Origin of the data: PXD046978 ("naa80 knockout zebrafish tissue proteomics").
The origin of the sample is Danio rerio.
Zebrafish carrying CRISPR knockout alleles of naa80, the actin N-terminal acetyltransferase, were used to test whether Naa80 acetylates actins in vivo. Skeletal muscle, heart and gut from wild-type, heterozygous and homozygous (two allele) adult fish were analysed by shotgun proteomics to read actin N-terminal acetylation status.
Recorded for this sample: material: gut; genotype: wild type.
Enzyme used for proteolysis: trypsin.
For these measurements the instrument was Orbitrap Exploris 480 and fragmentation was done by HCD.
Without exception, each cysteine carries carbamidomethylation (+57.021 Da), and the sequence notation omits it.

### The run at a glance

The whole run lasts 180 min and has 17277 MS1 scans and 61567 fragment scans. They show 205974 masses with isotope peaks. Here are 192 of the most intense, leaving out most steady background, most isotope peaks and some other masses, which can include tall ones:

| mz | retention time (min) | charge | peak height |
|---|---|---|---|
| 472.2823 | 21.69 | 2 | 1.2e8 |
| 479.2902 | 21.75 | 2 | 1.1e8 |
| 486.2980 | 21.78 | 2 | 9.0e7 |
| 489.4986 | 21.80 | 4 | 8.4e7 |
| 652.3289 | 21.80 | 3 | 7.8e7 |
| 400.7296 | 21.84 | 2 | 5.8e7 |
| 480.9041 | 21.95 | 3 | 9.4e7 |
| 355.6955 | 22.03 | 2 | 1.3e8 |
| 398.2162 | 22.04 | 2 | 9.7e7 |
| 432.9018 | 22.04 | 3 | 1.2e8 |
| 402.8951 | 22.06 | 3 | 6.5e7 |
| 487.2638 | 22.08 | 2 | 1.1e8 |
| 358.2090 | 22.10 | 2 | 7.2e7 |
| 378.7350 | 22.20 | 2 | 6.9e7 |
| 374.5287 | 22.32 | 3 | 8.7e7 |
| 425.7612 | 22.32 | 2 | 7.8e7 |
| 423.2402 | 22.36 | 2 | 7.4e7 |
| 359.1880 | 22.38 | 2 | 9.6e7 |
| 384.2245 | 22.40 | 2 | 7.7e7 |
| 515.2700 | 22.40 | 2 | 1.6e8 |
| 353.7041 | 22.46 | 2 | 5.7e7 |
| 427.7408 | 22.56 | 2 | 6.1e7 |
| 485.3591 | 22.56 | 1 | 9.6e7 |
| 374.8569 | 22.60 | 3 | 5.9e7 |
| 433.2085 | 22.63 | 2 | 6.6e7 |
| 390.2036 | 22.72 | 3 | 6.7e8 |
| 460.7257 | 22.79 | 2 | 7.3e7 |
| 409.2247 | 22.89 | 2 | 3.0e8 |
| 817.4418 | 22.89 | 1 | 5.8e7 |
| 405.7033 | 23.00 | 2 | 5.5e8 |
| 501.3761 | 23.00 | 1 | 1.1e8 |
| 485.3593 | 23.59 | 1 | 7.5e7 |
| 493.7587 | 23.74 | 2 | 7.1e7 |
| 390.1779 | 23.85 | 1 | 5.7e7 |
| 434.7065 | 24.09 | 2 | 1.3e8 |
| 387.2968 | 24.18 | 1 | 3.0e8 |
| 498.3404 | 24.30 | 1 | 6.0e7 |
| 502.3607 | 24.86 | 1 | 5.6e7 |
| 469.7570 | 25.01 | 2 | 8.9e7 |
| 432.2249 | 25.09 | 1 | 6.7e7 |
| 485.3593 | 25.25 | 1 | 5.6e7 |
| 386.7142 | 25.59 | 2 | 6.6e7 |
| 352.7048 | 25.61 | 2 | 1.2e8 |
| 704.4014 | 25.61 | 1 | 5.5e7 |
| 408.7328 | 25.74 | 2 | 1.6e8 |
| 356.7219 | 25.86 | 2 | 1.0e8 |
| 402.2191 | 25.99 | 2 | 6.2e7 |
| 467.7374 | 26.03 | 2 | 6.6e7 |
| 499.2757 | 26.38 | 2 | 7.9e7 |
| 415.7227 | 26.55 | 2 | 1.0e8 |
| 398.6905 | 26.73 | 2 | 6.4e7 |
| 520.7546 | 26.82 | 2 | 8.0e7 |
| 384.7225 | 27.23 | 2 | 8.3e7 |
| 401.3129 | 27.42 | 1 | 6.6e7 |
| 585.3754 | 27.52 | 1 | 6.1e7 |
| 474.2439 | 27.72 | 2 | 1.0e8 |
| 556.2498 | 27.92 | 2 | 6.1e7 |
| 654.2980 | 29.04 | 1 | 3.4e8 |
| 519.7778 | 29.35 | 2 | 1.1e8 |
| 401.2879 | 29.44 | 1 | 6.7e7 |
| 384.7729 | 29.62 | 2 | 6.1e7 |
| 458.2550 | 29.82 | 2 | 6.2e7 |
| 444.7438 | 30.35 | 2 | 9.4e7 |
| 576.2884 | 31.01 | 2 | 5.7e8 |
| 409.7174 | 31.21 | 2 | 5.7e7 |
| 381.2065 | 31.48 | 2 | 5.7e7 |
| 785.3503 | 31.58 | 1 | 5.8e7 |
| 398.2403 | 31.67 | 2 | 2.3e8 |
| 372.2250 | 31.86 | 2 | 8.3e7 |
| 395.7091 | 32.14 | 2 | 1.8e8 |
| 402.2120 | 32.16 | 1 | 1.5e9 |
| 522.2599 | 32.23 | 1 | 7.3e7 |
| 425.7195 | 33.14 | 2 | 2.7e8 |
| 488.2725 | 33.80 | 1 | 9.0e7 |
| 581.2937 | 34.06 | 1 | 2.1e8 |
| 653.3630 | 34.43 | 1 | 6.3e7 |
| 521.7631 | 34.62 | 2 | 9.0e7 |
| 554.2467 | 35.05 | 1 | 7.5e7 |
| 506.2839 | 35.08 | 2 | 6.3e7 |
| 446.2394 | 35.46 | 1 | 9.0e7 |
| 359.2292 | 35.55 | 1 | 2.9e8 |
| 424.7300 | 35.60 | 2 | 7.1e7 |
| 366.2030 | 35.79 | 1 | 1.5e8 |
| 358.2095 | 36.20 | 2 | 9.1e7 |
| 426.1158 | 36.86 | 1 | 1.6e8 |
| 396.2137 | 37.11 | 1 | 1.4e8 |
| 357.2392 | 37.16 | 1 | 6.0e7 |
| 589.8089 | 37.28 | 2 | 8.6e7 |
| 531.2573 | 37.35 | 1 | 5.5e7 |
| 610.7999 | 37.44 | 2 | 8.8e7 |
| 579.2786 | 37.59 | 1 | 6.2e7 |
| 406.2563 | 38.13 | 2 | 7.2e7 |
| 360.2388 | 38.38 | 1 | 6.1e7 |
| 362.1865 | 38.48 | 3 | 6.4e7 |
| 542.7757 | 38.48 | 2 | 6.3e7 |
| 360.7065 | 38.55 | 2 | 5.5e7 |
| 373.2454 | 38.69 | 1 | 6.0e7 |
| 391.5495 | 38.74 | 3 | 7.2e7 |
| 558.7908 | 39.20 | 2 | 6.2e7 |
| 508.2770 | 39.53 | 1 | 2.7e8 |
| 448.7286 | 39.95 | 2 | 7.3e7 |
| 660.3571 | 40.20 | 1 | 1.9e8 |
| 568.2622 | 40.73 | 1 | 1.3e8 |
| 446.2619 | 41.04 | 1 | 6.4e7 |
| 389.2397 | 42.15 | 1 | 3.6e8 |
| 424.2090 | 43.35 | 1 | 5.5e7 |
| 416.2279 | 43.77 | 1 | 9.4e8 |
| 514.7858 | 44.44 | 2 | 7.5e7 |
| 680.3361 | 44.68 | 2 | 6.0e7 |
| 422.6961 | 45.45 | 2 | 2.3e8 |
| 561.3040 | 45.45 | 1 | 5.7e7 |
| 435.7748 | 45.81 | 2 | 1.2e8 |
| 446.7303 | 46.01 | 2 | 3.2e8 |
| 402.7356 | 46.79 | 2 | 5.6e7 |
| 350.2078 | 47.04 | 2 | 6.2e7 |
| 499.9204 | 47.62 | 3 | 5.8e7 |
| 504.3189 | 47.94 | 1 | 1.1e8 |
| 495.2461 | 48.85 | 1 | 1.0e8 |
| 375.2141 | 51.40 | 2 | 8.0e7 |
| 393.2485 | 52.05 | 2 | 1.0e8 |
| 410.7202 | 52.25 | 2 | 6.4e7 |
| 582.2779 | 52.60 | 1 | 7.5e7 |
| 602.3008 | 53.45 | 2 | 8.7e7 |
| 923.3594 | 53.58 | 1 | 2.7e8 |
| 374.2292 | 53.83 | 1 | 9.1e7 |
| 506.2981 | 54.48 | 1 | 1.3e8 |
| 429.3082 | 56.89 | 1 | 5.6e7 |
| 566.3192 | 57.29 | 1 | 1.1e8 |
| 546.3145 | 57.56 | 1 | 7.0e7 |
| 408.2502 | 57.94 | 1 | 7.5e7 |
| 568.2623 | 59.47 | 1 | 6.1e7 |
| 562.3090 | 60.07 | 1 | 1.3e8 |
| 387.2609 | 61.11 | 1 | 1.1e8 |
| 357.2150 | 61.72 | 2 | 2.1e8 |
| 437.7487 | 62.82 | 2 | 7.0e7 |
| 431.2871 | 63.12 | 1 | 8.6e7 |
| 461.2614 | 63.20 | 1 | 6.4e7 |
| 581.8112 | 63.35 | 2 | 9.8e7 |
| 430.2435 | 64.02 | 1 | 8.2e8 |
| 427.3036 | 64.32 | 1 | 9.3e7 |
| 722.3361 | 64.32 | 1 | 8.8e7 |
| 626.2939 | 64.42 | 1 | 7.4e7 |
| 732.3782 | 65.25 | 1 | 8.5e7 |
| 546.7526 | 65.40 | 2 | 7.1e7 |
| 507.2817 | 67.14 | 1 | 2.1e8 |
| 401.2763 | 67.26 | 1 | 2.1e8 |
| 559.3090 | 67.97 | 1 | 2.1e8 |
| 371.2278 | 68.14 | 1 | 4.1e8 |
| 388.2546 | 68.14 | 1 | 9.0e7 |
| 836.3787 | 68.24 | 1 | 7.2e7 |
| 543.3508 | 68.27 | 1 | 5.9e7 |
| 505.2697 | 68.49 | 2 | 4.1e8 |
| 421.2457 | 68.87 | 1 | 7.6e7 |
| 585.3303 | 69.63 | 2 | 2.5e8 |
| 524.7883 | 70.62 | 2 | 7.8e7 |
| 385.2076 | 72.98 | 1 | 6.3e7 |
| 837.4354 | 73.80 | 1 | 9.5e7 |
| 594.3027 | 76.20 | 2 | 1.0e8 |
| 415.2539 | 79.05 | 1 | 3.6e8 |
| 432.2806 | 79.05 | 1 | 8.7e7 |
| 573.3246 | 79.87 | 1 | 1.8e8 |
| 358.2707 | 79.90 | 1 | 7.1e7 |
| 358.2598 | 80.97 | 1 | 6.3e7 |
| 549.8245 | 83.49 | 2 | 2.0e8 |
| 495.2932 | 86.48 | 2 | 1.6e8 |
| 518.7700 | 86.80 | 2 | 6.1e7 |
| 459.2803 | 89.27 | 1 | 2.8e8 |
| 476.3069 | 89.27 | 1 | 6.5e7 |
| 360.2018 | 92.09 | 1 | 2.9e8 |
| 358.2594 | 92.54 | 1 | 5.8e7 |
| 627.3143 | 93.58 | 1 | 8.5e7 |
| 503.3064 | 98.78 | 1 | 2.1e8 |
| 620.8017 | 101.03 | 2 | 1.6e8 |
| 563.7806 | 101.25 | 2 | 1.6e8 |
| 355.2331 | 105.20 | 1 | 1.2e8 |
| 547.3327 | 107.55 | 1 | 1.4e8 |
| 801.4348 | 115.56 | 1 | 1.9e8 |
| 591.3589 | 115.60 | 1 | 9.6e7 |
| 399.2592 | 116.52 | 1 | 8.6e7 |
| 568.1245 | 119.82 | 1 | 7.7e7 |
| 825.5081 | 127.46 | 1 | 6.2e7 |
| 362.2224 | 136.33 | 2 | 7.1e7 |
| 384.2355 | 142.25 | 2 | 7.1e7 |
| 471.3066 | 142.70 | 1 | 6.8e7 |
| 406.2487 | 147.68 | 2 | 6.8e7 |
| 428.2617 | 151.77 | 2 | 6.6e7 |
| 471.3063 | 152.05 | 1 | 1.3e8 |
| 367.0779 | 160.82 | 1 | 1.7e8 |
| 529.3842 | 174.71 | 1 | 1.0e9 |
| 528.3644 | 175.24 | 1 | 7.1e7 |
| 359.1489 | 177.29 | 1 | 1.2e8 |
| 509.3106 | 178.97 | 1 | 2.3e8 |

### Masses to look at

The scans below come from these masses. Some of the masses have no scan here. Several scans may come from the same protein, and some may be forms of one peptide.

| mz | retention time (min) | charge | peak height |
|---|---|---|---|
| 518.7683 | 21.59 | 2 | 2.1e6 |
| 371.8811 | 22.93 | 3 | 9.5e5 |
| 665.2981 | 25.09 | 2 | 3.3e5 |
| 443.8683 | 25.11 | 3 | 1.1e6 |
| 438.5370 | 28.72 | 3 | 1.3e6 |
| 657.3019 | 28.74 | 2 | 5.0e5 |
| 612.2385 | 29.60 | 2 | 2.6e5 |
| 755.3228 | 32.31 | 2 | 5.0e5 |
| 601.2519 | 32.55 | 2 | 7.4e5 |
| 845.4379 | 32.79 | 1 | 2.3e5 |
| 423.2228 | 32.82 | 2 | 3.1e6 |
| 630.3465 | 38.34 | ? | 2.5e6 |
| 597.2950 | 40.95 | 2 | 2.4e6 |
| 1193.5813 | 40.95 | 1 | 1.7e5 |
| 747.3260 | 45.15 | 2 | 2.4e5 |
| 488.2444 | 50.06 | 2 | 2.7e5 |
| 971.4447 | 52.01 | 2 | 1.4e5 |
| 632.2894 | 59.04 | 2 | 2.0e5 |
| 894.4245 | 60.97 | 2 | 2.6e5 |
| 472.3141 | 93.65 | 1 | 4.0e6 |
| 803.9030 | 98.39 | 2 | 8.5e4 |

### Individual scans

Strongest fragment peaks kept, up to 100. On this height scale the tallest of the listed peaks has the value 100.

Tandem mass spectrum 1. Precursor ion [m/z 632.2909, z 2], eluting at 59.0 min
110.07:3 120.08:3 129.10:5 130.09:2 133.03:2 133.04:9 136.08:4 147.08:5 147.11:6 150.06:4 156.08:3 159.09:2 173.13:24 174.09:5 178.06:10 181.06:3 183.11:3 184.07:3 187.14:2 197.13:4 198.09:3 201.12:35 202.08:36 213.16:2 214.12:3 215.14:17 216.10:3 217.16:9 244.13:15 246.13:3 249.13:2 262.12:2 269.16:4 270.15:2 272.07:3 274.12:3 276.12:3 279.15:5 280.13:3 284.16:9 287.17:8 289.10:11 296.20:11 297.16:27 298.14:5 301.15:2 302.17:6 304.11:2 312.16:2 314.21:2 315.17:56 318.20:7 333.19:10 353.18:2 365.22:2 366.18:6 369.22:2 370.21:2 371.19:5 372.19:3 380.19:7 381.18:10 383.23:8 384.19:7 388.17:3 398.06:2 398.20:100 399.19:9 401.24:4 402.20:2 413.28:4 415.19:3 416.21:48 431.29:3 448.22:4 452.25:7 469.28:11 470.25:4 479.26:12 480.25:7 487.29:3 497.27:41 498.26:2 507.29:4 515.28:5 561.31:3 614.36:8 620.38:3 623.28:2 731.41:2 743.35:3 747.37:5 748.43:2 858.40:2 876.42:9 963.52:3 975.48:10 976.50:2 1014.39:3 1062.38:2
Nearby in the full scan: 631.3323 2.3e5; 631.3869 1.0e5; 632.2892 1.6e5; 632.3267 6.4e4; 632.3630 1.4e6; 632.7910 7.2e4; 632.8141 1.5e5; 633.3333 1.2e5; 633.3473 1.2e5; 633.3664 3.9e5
Top hit: CQVEGEIDWK
Assignment confidence: good
Protein: Transmembrane 4 L six family member 5 (tm4sf5, Q6DHT3)
Assignments:
mz,ion
147.11,y1 +K
333.19,y2 +W
448.22,y3 +D
561.31,y4 +I
747.37,y6 +GE
876.42,y7 +E
975.48,y8 +V
289.10,b2 +CQ
388.17,b3 +V
129.10,y1-18
130.09,y1-17
858.40,y7-18
272.07,b2-17
133.04,a1
623.28,prec-18^2
159.09,imm(W)

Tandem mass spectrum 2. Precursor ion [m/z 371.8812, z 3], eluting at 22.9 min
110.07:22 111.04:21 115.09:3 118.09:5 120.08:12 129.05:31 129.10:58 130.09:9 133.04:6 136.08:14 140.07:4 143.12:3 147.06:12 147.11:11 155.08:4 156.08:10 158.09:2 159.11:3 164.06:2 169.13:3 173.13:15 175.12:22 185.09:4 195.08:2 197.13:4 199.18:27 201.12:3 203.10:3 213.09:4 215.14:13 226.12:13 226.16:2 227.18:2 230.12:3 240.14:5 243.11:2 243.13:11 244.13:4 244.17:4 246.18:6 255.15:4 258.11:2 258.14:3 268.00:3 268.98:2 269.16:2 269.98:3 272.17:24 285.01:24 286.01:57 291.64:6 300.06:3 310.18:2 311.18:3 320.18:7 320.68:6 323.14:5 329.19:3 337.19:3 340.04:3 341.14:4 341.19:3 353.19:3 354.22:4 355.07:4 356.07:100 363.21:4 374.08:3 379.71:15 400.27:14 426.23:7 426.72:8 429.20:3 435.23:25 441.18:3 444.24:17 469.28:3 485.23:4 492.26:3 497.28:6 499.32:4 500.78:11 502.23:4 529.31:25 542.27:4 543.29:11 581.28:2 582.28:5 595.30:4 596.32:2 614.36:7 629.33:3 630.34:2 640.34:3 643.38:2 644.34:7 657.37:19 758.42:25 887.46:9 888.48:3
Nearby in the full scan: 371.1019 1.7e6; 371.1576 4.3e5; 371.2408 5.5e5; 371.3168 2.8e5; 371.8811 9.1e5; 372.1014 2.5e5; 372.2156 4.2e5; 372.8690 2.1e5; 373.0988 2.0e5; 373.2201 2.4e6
Top hit: LIETQEKPR
Assignment confidence: firm
Protein: Spectrin beta chain (sptbn1, A0AB13A3L2)
Assignments:
mz,ion
175.12,y1 +R
272.17,y2 +P
400.27,y3 +K
529.31,y4 +E
657.37,y5 +Q
329.19,y5^2
758.42,y6 +T
379.71,y6^2
887.46,y7 +E
444.24,y7^2
500.78,y8^2 +I
227.18,b2 +LI
158.09,y1-17
255.15,y2-17
640.34,y5-17
320.18,y5-18^2
320.68,y5-17^2
435.23,y7-18^2
492.26,y8-17^2
199.18,a2

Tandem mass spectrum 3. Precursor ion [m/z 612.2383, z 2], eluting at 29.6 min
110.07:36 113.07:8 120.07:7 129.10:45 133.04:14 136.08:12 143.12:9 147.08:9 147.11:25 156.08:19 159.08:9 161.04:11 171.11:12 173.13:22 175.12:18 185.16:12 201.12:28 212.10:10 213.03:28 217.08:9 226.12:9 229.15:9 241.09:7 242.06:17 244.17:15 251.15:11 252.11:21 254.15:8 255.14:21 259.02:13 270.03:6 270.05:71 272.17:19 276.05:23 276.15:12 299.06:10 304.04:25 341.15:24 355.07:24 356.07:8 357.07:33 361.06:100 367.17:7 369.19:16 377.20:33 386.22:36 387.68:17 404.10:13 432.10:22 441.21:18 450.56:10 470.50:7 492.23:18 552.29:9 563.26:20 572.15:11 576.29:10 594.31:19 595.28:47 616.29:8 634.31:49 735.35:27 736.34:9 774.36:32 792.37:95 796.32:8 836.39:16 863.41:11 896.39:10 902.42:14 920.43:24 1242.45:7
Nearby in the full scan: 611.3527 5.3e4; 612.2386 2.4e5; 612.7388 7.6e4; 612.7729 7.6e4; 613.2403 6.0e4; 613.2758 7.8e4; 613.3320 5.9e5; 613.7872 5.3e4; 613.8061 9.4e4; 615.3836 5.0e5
Top hit: unassigned

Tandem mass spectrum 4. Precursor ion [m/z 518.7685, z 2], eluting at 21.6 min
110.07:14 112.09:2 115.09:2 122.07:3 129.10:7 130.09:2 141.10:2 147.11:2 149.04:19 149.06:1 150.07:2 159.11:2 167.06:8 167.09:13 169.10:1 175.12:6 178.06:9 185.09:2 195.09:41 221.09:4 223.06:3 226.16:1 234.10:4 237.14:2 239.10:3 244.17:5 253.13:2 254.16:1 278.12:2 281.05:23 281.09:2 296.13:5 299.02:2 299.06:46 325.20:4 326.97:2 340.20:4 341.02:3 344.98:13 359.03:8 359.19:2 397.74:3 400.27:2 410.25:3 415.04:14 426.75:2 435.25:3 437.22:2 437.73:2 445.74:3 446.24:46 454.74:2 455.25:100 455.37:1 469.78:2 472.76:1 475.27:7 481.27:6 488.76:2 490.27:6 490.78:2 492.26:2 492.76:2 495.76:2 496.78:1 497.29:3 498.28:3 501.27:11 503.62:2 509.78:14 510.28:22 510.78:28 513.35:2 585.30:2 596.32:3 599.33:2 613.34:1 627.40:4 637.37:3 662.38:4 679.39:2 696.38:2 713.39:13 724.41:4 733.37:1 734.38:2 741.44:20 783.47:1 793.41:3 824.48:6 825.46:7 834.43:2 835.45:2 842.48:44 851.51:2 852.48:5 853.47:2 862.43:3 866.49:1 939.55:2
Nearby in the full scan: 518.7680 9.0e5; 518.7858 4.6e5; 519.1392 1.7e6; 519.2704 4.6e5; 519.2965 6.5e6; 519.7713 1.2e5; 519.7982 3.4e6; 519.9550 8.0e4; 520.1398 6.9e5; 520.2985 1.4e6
Top hit: unidentified

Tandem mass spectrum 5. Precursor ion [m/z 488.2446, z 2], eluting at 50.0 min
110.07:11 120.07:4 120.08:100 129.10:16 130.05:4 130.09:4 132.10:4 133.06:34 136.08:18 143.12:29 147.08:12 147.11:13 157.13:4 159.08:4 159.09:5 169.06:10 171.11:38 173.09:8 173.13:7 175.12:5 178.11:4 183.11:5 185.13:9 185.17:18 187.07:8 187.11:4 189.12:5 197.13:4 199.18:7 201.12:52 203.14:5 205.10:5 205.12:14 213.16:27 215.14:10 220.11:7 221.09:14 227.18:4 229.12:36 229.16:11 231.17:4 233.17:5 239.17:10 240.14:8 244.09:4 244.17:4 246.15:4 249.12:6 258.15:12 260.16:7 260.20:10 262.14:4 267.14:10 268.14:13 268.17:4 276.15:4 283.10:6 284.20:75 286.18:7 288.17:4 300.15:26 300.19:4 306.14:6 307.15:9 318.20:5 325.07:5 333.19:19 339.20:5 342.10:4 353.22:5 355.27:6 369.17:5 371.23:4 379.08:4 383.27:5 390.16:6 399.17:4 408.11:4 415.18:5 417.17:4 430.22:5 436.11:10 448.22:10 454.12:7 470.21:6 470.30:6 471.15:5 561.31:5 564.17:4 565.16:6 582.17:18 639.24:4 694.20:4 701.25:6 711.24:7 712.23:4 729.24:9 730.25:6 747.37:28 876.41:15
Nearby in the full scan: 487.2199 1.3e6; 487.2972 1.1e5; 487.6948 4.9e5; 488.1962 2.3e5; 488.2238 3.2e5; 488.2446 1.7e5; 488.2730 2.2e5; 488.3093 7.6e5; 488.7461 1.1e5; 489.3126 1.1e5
Relative to scan 1, this peptide measures about 288.09 Da lighter. The peaks in common include scan 1's y1, y2, y3, y4, y6 and y7.
Top hit: VEGEIDWK
Assignment confidence: firm
Protein: Transmembrane 4 L six family member 5 (tm4sf5, Q6DHT3)
Assignments:
mz,ion
147.11,y1 +K
333.19,y2 +W
448.22,y3 +D
561.31,y4 +I
747.37,y6 +GE
876.41,y7 +E
229.12,b2 +VE
415.18,b4 +GE
129.10,y1-18
130.09,y1-17
201.12,a2
258.15,a3
159.09,imm(W)

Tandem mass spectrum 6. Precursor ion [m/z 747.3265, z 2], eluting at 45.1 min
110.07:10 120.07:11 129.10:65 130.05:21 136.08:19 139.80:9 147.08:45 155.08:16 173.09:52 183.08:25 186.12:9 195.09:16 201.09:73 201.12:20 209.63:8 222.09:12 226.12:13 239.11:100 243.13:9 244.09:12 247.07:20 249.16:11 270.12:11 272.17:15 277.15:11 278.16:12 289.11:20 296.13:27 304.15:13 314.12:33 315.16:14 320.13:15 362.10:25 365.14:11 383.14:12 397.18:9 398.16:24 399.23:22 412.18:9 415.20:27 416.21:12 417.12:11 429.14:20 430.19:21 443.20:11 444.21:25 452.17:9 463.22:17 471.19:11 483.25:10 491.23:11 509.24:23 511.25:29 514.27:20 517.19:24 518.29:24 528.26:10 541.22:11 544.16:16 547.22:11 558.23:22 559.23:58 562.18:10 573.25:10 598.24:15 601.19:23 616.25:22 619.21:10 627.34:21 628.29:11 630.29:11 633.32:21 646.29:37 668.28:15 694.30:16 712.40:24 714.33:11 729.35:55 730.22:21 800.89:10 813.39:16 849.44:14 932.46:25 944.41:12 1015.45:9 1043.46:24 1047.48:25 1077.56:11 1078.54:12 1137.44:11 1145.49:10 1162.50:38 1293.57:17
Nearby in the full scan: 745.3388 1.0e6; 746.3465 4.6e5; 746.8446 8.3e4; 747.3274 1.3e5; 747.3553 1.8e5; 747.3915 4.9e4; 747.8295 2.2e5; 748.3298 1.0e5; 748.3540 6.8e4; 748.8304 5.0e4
Top hit: EAMDDGEIDGNKVT
Assignment confidence: firm
Protein: Nucleolin (ncl, F1R6L6)
Assignments:
mz,ion
120.07,y1 +T
518.29,y5
633.32,y6 +D
932.46,y9 +GEI
1047.48,y10 +D
1162.50,y11 +D
1293.57,y12 +M
201.09,b2 +EA
562.18,b5 +MDD
619.21,b6 +G
201.12,y2-18
1145.49,y11-17
573.25,y11-17^2
183.08,b2-18
314.12,b3-18
429.14,b4-18
544.16,b5-18
601.19,b6-18
730.22,b7-18
173.09,a2
362.10,MDD internal
415.20,DGNK internal

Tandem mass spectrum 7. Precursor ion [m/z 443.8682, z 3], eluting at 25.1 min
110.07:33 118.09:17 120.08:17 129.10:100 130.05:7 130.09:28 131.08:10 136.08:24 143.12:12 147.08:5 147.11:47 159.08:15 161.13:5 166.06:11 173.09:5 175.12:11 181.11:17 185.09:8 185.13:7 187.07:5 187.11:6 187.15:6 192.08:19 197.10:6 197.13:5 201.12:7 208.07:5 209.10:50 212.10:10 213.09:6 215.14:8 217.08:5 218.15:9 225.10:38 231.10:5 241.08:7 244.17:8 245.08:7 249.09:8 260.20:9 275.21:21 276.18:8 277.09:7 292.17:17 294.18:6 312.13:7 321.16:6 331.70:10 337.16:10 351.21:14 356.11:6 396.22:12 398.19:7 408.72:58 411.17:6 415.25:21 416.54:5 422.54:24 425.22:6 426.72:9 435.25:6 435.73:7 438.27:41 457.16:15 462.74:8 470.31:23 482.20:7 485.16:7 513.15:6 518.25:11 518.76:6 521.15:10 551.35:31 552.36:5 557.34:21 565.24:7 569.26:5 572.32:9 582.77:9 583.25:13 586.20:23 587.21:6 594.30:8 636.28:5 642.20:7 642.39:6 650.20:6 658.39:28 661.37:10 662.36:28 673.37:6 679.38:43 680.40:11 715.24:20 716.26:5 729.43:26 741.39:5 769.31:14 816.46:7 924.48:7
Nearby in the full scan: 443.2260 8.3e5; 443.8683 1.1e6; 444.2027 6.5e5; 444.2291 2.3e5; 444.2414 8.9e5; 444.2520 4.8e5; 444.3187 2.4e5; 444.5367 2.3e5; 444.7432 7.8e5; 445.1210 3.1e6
Top hit: M[Oxidation]EEDEELYKK
Assignment confidence: firm
Protein: Large ribosomal subunit protein uL18 (rpl5a, Q7ZUI0)
Assignments:
mz,ion
147.11,y1 +K
275.21,y2 +K
438.27,y3 +Y
551.35,y4 +L
276.18,y4^2
680.40,y5 +E
924.48,y7 +DE
462.74,y7^2
277.09,b2 +M[Oxidation]E
521.15,b4 +ED
650.20,b5 +E
129.10,y1-18
130.09,y1-17
331.70,y5-18^2
396.22,y6-18^2
518.25,y8-18^2
582.77,y9-18^2
213.09,b2-64
457.16,b4-64
586.20,b5-64
715.24,b6-64
249.09,a2
422.54,prec-64^3
136.08,imm(Y)

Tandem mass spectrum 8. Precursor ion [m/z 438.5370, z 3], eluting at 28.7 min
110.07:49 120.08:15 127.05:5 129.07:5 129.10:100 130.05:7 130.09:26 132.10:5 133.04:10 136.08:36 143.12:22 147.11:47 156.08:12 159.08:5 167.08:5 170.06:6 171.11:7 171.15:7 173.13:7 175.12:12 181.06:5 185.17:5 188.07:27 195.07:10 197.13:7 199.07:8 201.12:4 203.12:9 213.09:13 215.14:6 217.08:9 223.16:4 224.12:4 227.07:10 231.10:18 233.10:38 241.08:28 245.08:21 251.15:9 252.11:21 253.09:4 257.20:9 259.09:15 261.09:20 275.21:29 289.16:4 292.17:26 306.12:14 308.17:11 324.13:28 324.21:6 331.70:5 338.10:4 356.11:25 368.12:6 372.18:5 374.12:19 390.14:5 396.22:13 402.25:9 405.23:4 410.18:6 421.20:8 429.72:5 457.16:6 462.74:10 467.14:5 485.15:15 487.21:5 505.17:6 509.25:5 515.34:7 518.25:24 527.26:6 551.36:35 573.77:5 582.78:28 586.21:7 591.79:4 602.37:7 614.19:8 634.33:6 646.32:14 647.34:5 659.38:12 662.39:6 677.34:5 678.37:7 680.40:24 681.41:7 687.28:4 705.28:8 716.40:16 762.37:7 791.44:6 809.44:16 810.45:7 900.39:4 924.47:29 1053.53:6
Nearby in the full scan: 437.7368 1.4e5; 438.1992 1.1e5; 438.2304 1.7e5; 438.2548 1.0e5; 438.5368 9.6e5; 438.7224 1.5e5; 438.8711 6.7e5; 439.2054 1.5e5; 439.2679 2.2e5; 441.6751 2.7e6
Against scan 7, the neutral mass is about 15.99 Da lighter. Shared peaks include scan 7's y1, y2, y4, y5, y7 and y7^2. Moved by the same mass: that scan's b2 to 261.09, b4 to 505.17.
Top hit: MEEDEELYKK
Assignment confidence: firm
Protein: Large ribosomal subunit protein uL18 (rpl5a, Q7ZUI0)
Assignments:
mz,ion
147.11,y1 +K
275.21,y2 +K
551.36,y4 +LY
680.40,y5 +E
809.44,y6 +E
924.47,y7 +D
462.74,y7^2
1053.53,y8 +E
527.26,y8^2
591.79,y9^2 +E
261.09,b2 +ME
390.14,b3 +E
505.17,b4 +D
129.10,y1-18
130.09,y1-17
257.20,y2-18
662.39,y5-18
331.70,y5-18^2
791.44,y6-18
396.22,y6-18^2
518.25,y8-18^2
582.78,y9-18^2
233.10,a2
356.11,EED-18 internal
372.18,EEL internal
374.12,EED internal
487.21,DEEL internal
136.08,imm(Y)

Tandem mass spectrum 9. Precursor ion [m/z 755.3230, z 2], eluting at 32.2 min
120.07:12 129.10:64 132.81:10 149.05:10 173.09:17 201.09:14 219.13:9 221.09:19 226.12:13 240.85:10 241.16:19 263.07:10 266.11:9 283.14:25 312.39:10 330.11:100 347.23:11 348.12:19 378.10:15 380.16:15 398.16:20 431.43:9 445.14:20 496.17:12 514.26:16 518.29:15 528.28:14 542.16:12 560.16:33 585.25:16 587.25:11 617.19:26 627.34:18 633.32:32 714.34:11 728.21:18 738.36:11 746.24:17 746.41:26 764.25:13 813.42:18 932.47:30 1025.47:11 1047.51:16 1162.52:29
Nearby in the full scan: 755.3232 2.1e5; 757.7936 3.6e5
Compared with scan 6, the neutral mass is about 15.99 Da heavier. The peaks in common include that scan's b2, y1, y5, y6, y9 and y11.
Top hit: EAM[Oxidation]DDGEIDGNKVT
Assignment confidence: firm
Protein: Nucleolin (ncl, F1R6L6)
Assignments:
mz,ion
120.07,y1 +T
219.13,y2 +V
347.23,y3 +K
518.29,y5 +GN
633.32,y6 +D
746.41,y7 +I
932.47,y9 +GE
1047.51,y10 +D
1162.52,y11 +D
201.09,b2 +EA
348.12,b3 +M[Oxidation]
764.25,b7
330.11,b3-18
445.14,b4-18
560.16,b5-18
617.19,b6-18
746.24,b7-18
173.09,a2
263.07,M[Oxidation]D internal
378.10,M[Oxidation]DD internal

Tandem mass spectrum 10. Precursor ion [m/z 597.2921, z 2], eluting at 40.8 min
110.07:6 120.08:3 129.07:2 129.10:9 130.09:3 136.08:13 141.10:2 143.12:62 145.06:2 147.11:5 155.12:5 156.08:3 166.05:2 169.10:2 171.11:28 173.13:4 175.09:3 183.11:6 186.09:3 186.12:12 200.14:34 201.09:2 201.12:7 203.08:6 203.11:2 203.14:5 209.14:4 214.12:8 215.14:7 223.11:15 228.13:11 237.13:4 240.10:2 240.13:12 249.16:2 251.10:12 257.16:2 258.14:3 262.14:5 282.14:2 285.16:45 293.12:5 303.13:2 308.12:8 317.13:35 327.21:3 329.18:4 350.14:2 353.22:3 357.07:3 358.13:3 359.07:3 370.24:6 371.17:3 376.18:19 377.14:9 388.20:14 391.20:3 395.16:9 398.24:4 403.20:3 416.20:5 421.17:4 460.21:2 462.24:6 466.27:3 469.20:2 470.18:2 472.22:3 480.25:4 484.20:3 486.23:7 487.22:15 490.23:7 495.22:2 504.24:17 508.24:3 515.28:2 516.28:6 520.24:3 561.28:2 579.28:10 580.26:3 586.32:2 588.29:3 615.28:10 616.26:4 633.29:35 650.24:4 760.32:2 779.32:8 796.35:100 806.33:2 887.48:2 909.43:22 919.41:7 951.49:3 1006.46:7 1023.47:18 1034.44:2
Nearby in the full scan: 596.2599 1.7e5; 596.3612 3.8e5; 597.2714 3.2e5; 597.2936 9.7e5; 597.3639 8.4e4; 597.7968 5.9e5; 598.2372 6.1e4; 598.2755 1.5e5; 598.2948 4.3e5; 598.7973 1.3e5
Top hit: GLNIYEQNDK
Assignment confidence: firm
Protein: Moesin a (msna, Q66I42)
Assignments:
mz,ion
147.11,y1 +K
262.14,y2 +D
376.18,y3 +N
504.24,y4 +Q
633.29,y5 +E
796.35,y6 +Y
909.43,y7 +I
1023.47,y8 +N
171.11,b2 +GL
285.16,b3 +N
398.24,b4 +I
129.10,y1-18
130.09,y1-17
486.23,y4-18
487.22,y4-17
615.28,y5-18
616.26,y5-17
779.32,y6-17
1006.46,y8-17
143.12,a2
257.16,a3
370.24,a4
588.29,prec-18^2
200.14,LN-28 internal
228.13,LN internal
293.12,YE internal
391.20,NIY internal
421.17,YEQ internal
520.24,NIYE internal
136.08,imm(Y)

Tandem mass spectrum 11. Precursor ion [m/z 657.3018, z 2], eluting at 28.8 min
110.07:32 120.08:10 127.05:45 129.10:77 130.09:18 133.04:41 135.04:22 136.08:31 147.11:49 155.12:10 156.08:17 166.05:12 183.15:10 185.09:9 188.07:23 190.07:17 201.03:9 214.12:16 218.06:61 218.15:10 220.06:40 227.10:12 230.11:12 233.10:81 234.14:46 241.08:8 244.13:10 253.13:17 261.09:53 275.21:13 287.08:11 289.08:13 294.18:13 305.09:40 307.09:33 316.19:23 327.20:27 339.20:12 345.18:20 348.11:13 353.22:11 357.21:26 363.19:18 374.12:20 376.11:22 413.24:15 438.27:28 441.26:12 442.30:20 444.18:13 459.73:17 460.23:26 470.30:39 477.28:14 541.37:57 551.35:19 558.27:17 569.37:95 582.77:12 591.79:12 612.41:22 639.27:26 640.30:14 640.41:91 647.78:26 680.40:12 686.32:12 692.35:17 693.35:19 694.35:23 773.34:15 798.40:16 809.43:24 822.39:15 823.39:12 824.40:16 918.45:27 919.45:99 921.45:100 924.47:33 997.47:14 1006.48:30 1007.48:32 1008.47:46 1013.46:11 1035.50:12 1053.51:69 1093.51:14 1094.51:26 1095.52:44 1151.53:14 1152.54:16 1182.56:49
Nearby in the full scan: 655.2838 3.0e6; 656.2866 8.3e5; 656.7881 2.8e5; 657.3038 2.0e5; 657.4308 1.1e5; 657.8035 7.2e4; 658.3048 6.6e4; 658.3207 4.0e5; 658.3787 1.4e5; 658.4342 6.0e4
Same neutral mass as scan 8, in a different charge state and at about the same time. Shared peaks include scan 8's b2, y1, y2, y4, y5, y6, y7 and y8.
Top hit: MEEDEELYKK
Assignment confidence: firm
Protein: Large ribosomal subunit protein uL18 (rpl5a, Q7ZUI0)
Assignments:
mz,ion
147.11,y1 +K
275.21,y2 +K
438.27,y3 +Y
551.35,y4 +L
680.40,y5 +E
809.43,y6 +E
924.47,y7 +D
1053.51,y8 +E
1182.56,y9 +E
261.09,b2 +ME
129.10,y1-18
130.09,y1-17
1035.50,y8-18
582.77,y9-18^2
233.10,a2
374.12,EED internal
136.08,imm(Y)

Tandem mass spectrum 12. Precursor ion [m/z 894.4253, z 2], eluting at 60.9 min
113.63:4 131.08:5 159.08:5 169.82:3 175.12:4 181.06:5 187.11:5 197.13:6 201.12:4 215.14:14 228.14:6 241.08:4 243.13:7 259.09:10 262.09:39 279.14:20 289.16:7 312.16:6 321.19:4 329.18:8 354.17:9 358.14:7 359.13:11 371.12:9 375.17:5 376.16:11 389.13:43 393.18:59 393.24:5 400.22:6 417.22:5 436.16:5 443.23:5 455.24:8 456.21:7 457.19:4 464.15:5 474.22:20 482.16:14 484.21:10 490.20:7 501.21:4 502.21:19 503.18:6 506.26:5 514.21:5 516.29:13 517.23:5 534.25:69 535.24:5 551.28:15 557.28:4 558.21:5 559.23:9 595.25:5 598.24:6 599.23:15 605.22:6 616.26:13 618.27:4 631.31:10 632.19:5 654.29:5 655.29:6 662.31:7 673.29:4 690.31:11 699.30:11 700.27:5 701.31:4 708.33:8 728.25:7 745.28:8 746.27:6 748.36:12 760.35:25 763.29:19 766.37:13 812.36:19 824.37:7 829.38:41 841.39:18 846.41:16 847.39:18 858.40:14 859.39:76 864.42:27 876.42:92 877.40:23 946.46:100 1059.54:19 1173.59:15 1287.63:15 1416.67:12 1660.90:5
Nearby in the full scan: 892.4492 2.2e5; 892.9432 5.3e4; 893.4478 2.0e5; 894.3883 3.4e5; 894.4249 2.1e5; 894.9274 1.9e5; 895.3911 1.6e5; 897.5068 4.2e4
Top hit: ELEENNISVEDVQNR
Assignment confidence: firm
Protein: LLGL scribble cell polarity complex component 2 (llgl2, Q7SZE3)
Assignments:
mz,ion
175.12,y1 +R
289.16,y2 +N
417.22,y3 +Q
516.29,y4 +V
631.31,y5 +D
760.35,y6 +E
946.46,y8 +SV
1059.54,y9 +I
1173.59,y10 +N
1287.63,y11 +N
1416.67,y12 +E
243.13,b2 +EL
501.21,b4 +EE
354.17,b3-18
598.24,b5-17
824.37,b7-18
215.14,a2
358.14,ENN internal

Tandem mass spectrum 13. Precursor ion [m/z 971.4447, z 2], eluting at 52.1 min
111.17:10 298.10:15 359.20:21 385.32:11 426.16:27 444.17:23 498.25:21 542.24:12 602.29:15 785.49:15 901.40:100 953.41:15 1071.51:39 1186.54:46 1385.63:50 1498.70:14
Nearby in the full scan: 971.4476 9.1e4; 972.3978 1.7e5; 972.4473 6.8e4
Top hit: EGEQIAQN[Deamidated]GLPSDQDSPR
Assignment confidence: good
Protein: Spectrin beta chain (sptbn1, A0AB13A3L2)
Assignments:
mz,ion
359.20,y3 +SPR
602.29,y5 +QD
901.40,y8 +PSD
1071.51,y10 +GL
1186.54,y11 +N[Deamidated]
1385.63,y13 +AQ
444.17,b4
298.10,b3-18
426.16,b4-18

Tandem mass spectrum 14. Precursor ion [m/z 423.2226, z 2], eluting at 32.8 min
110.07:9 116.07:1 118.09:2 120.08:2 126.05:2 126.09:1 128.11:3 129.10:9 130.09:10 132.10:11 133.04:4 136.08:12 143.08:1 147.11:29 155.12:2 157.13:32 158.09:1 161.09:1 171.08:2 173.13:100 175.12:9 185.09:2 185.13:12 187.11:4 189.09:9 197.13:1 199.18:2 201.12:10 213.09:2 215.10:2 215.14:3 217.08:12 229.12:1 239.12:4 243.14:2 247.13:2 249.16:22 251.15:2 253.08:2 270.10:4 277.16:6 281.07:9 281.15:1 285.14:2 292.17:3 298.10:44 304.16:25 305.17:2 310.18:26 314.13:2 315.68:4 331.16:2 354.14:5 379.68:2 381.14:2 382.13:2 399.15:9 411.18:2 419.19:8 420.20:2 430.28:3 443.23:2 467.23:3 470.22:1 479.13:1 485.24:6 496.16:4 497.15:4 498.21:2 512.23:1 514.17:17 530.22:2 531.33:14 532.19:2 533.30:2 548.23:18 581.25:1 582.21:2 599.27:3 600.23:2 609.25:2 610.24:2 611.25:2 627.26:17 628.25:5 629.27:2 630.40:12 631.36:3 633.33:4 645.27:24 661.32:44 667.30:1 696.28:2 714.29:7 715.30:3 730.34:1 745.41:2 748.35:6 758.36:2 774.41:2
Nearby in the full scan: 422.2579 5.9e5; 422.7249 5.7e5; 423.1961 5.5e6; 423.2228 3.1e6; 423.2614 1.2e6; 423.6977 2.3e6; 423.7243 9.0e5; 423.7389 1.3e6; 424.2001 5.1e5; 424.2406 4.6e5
Top hit: ALLEDER
Assignment confidence: firm
Protein: Moesin a (msna, Q66I42)
Assignments:
mz,ion
175.12,y1 +R
304.16,y2 +E
419.19,y3 +D
548.23,y4 +E
661.32,y5 +L
331.16,y5^2
774.41,y6 +L
185.13,b2 +AL
158.09,y1-17
530.22,y4-18
157.13,a2

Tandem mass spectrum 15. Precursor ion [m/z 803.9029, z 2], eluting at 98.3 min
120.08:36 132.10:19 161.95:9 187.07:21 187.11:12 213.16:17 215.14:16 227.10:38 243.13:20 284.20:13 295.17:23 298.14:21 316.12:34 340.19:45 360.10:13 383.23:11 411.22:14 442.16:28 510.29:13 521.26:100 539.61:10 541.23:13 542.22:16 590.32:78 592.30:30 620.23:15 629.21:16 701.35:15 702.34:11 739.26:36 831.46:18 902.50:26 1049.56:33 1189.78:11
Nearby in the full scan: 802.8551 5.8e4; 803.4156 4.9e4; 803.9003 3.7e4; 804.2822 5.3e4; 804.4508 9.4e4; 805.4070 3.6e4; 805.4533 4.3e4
Top hit: DAELEFAIQPSTTGK
Assignment confidence: good
Protein: Moesin a (msna, Q66I42)
Assignments:
mz,ion
590.32,y6
831.46,y8 +IQ
902.50,y9 +A
1049.56,y10 +F
187.07,b2 +DA
316.12,b3 +E
187.11,y2-17
701.35,y7-17
120.08,imm(F)

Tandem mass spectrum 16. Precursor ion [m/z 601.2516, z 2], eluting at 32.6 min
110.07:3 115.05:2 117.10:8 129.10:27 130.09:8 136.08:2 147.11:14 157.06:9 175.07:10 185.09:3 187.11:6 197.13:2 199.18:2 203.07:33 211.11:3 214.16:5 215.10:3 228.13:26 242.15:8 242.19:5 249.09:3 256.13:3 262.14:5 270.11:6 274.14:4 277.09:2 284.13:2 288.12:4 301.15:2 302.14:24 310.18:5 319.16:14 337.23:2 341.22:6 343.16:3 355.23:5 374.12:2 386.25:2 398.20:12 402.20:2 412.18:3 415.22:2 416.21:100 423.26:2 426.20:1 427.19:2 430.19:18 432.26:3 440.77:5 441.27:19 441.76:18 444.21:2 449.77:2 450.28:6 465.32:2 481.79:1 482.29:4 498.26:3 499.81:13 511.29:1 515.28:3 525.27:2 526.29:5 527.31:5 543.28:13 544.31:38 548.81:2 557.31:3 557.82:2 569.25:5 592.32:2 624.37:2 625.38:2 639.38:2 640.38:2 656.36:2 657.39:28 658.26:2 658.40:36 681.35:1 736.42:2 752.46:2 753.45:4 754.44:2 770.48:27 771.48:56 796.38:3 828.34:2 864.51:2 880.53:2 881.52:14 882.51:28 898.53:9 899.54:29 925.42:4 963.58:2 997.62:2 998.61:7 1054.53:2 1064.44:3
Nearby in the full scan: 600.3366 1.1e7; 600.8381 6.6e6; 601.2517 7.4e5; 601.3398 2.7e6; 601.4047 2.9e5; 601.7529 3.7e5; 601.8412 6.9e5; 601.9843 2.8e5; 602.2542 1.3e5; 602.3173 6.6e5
Against scan 7, this peptide measures about 128.09 Da lighter. The peaks in common include scan 7's b2 and y1. Shifted by that mass: that scan's y3 to 310.18 (y2 here), y4 to 423.26 (y3 here), y7 to 796.38 (y6 here).
Top hit: M[Oxidation]EEDEELYK
Assignment confidence: fair
Protein: Large ribosomal subunit protein uL18 (rpl5a, Q7ZUI0), if the peptide is right
Assignments:
mz,ion
147.11,y1 +K
310.18,y2 +Y
423.26,y3 +L
681.35,y5 +EE
796.38,y6 +D
925.42,y7 +E
277.09,b2 +M[Oxidation]E
129.10,y1-18
130.09,y1-17
249.09,a2
569.25,prec-64^2
136.08,imm(Y)

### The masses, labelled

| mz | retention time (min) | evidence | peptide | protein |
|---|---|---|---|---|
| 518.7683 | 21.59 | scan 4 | unlabelled | - |
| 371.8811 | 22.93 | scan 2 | LIETQEKPR | sptbn1 |
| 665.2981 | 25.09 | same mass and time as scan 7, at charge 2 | M[Oxidation]EEDEELYKK | rpl5a |
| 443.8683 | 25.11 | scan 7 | M[Oxidation]EEDEELYKK | rpl5a |
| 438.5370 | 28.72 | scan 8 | MEEDEELYKK | rpl5a |
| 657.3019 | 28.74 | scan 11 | MEEDEELYKK | rpl5a |
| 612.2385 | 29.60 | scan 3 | unlabelled | - |
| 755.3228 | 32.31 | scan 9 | EAM[Oxidation]DDGEIDGNKVT | ncl |
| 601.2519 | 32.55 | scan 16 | M[Oxidation]EEDEELYK (uncertain) | rpl5a, if the peptide is right |
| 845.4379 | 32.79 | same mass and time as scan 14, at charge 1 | ALLEDER | msna |
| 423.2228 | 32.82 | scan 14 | ALLEDER | msna |
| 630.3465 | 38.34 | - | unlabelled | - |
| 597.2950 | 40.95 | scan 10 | GLNIYEQNDK | msna |
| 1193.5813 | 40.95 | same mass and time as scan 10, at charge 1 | GLNIYEQNDK | msna |
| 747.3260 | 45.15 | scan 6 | EAMDDGEIDGNKVT | ncl |
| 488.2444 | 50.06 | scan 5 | VEGEIDWK | tm4sf5 |
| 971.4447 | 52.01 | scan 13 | EGEQIAQN[Deamidated]GLPSDQDSPR | sptbn1 |
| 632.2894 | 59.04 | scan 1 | CQVEGEIDWK | tm4sf5 |
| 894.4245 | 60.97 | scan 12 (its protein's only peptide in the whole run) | ELEENNISVEDVQNR | llgl2 (rests on one peptide) |
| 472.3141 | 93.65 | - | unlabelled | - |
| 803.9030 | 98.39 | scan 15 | DAELEFAIQPSTTGK | msna |

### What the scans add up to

- Scans 1 and 5: 2 peptides of Transmembrane 4 L six family member 5 (tm4sf5, Q6DHT3). These scans cover residues 116-125 of its 201 residues.
- Scans 2 and 13: 2 peptides of Spectrin beta chain (sptbn1, A0AB13A3L2). These scans cover residues 1853-1861 and 2037-2054 of its 2272 residues.
- Scans 10, 14 and 15: 3 peptides of Moesin a (msna, Q66I42). These scans cover residues 13-27, 224-233 and 321-327 of its 579 residues.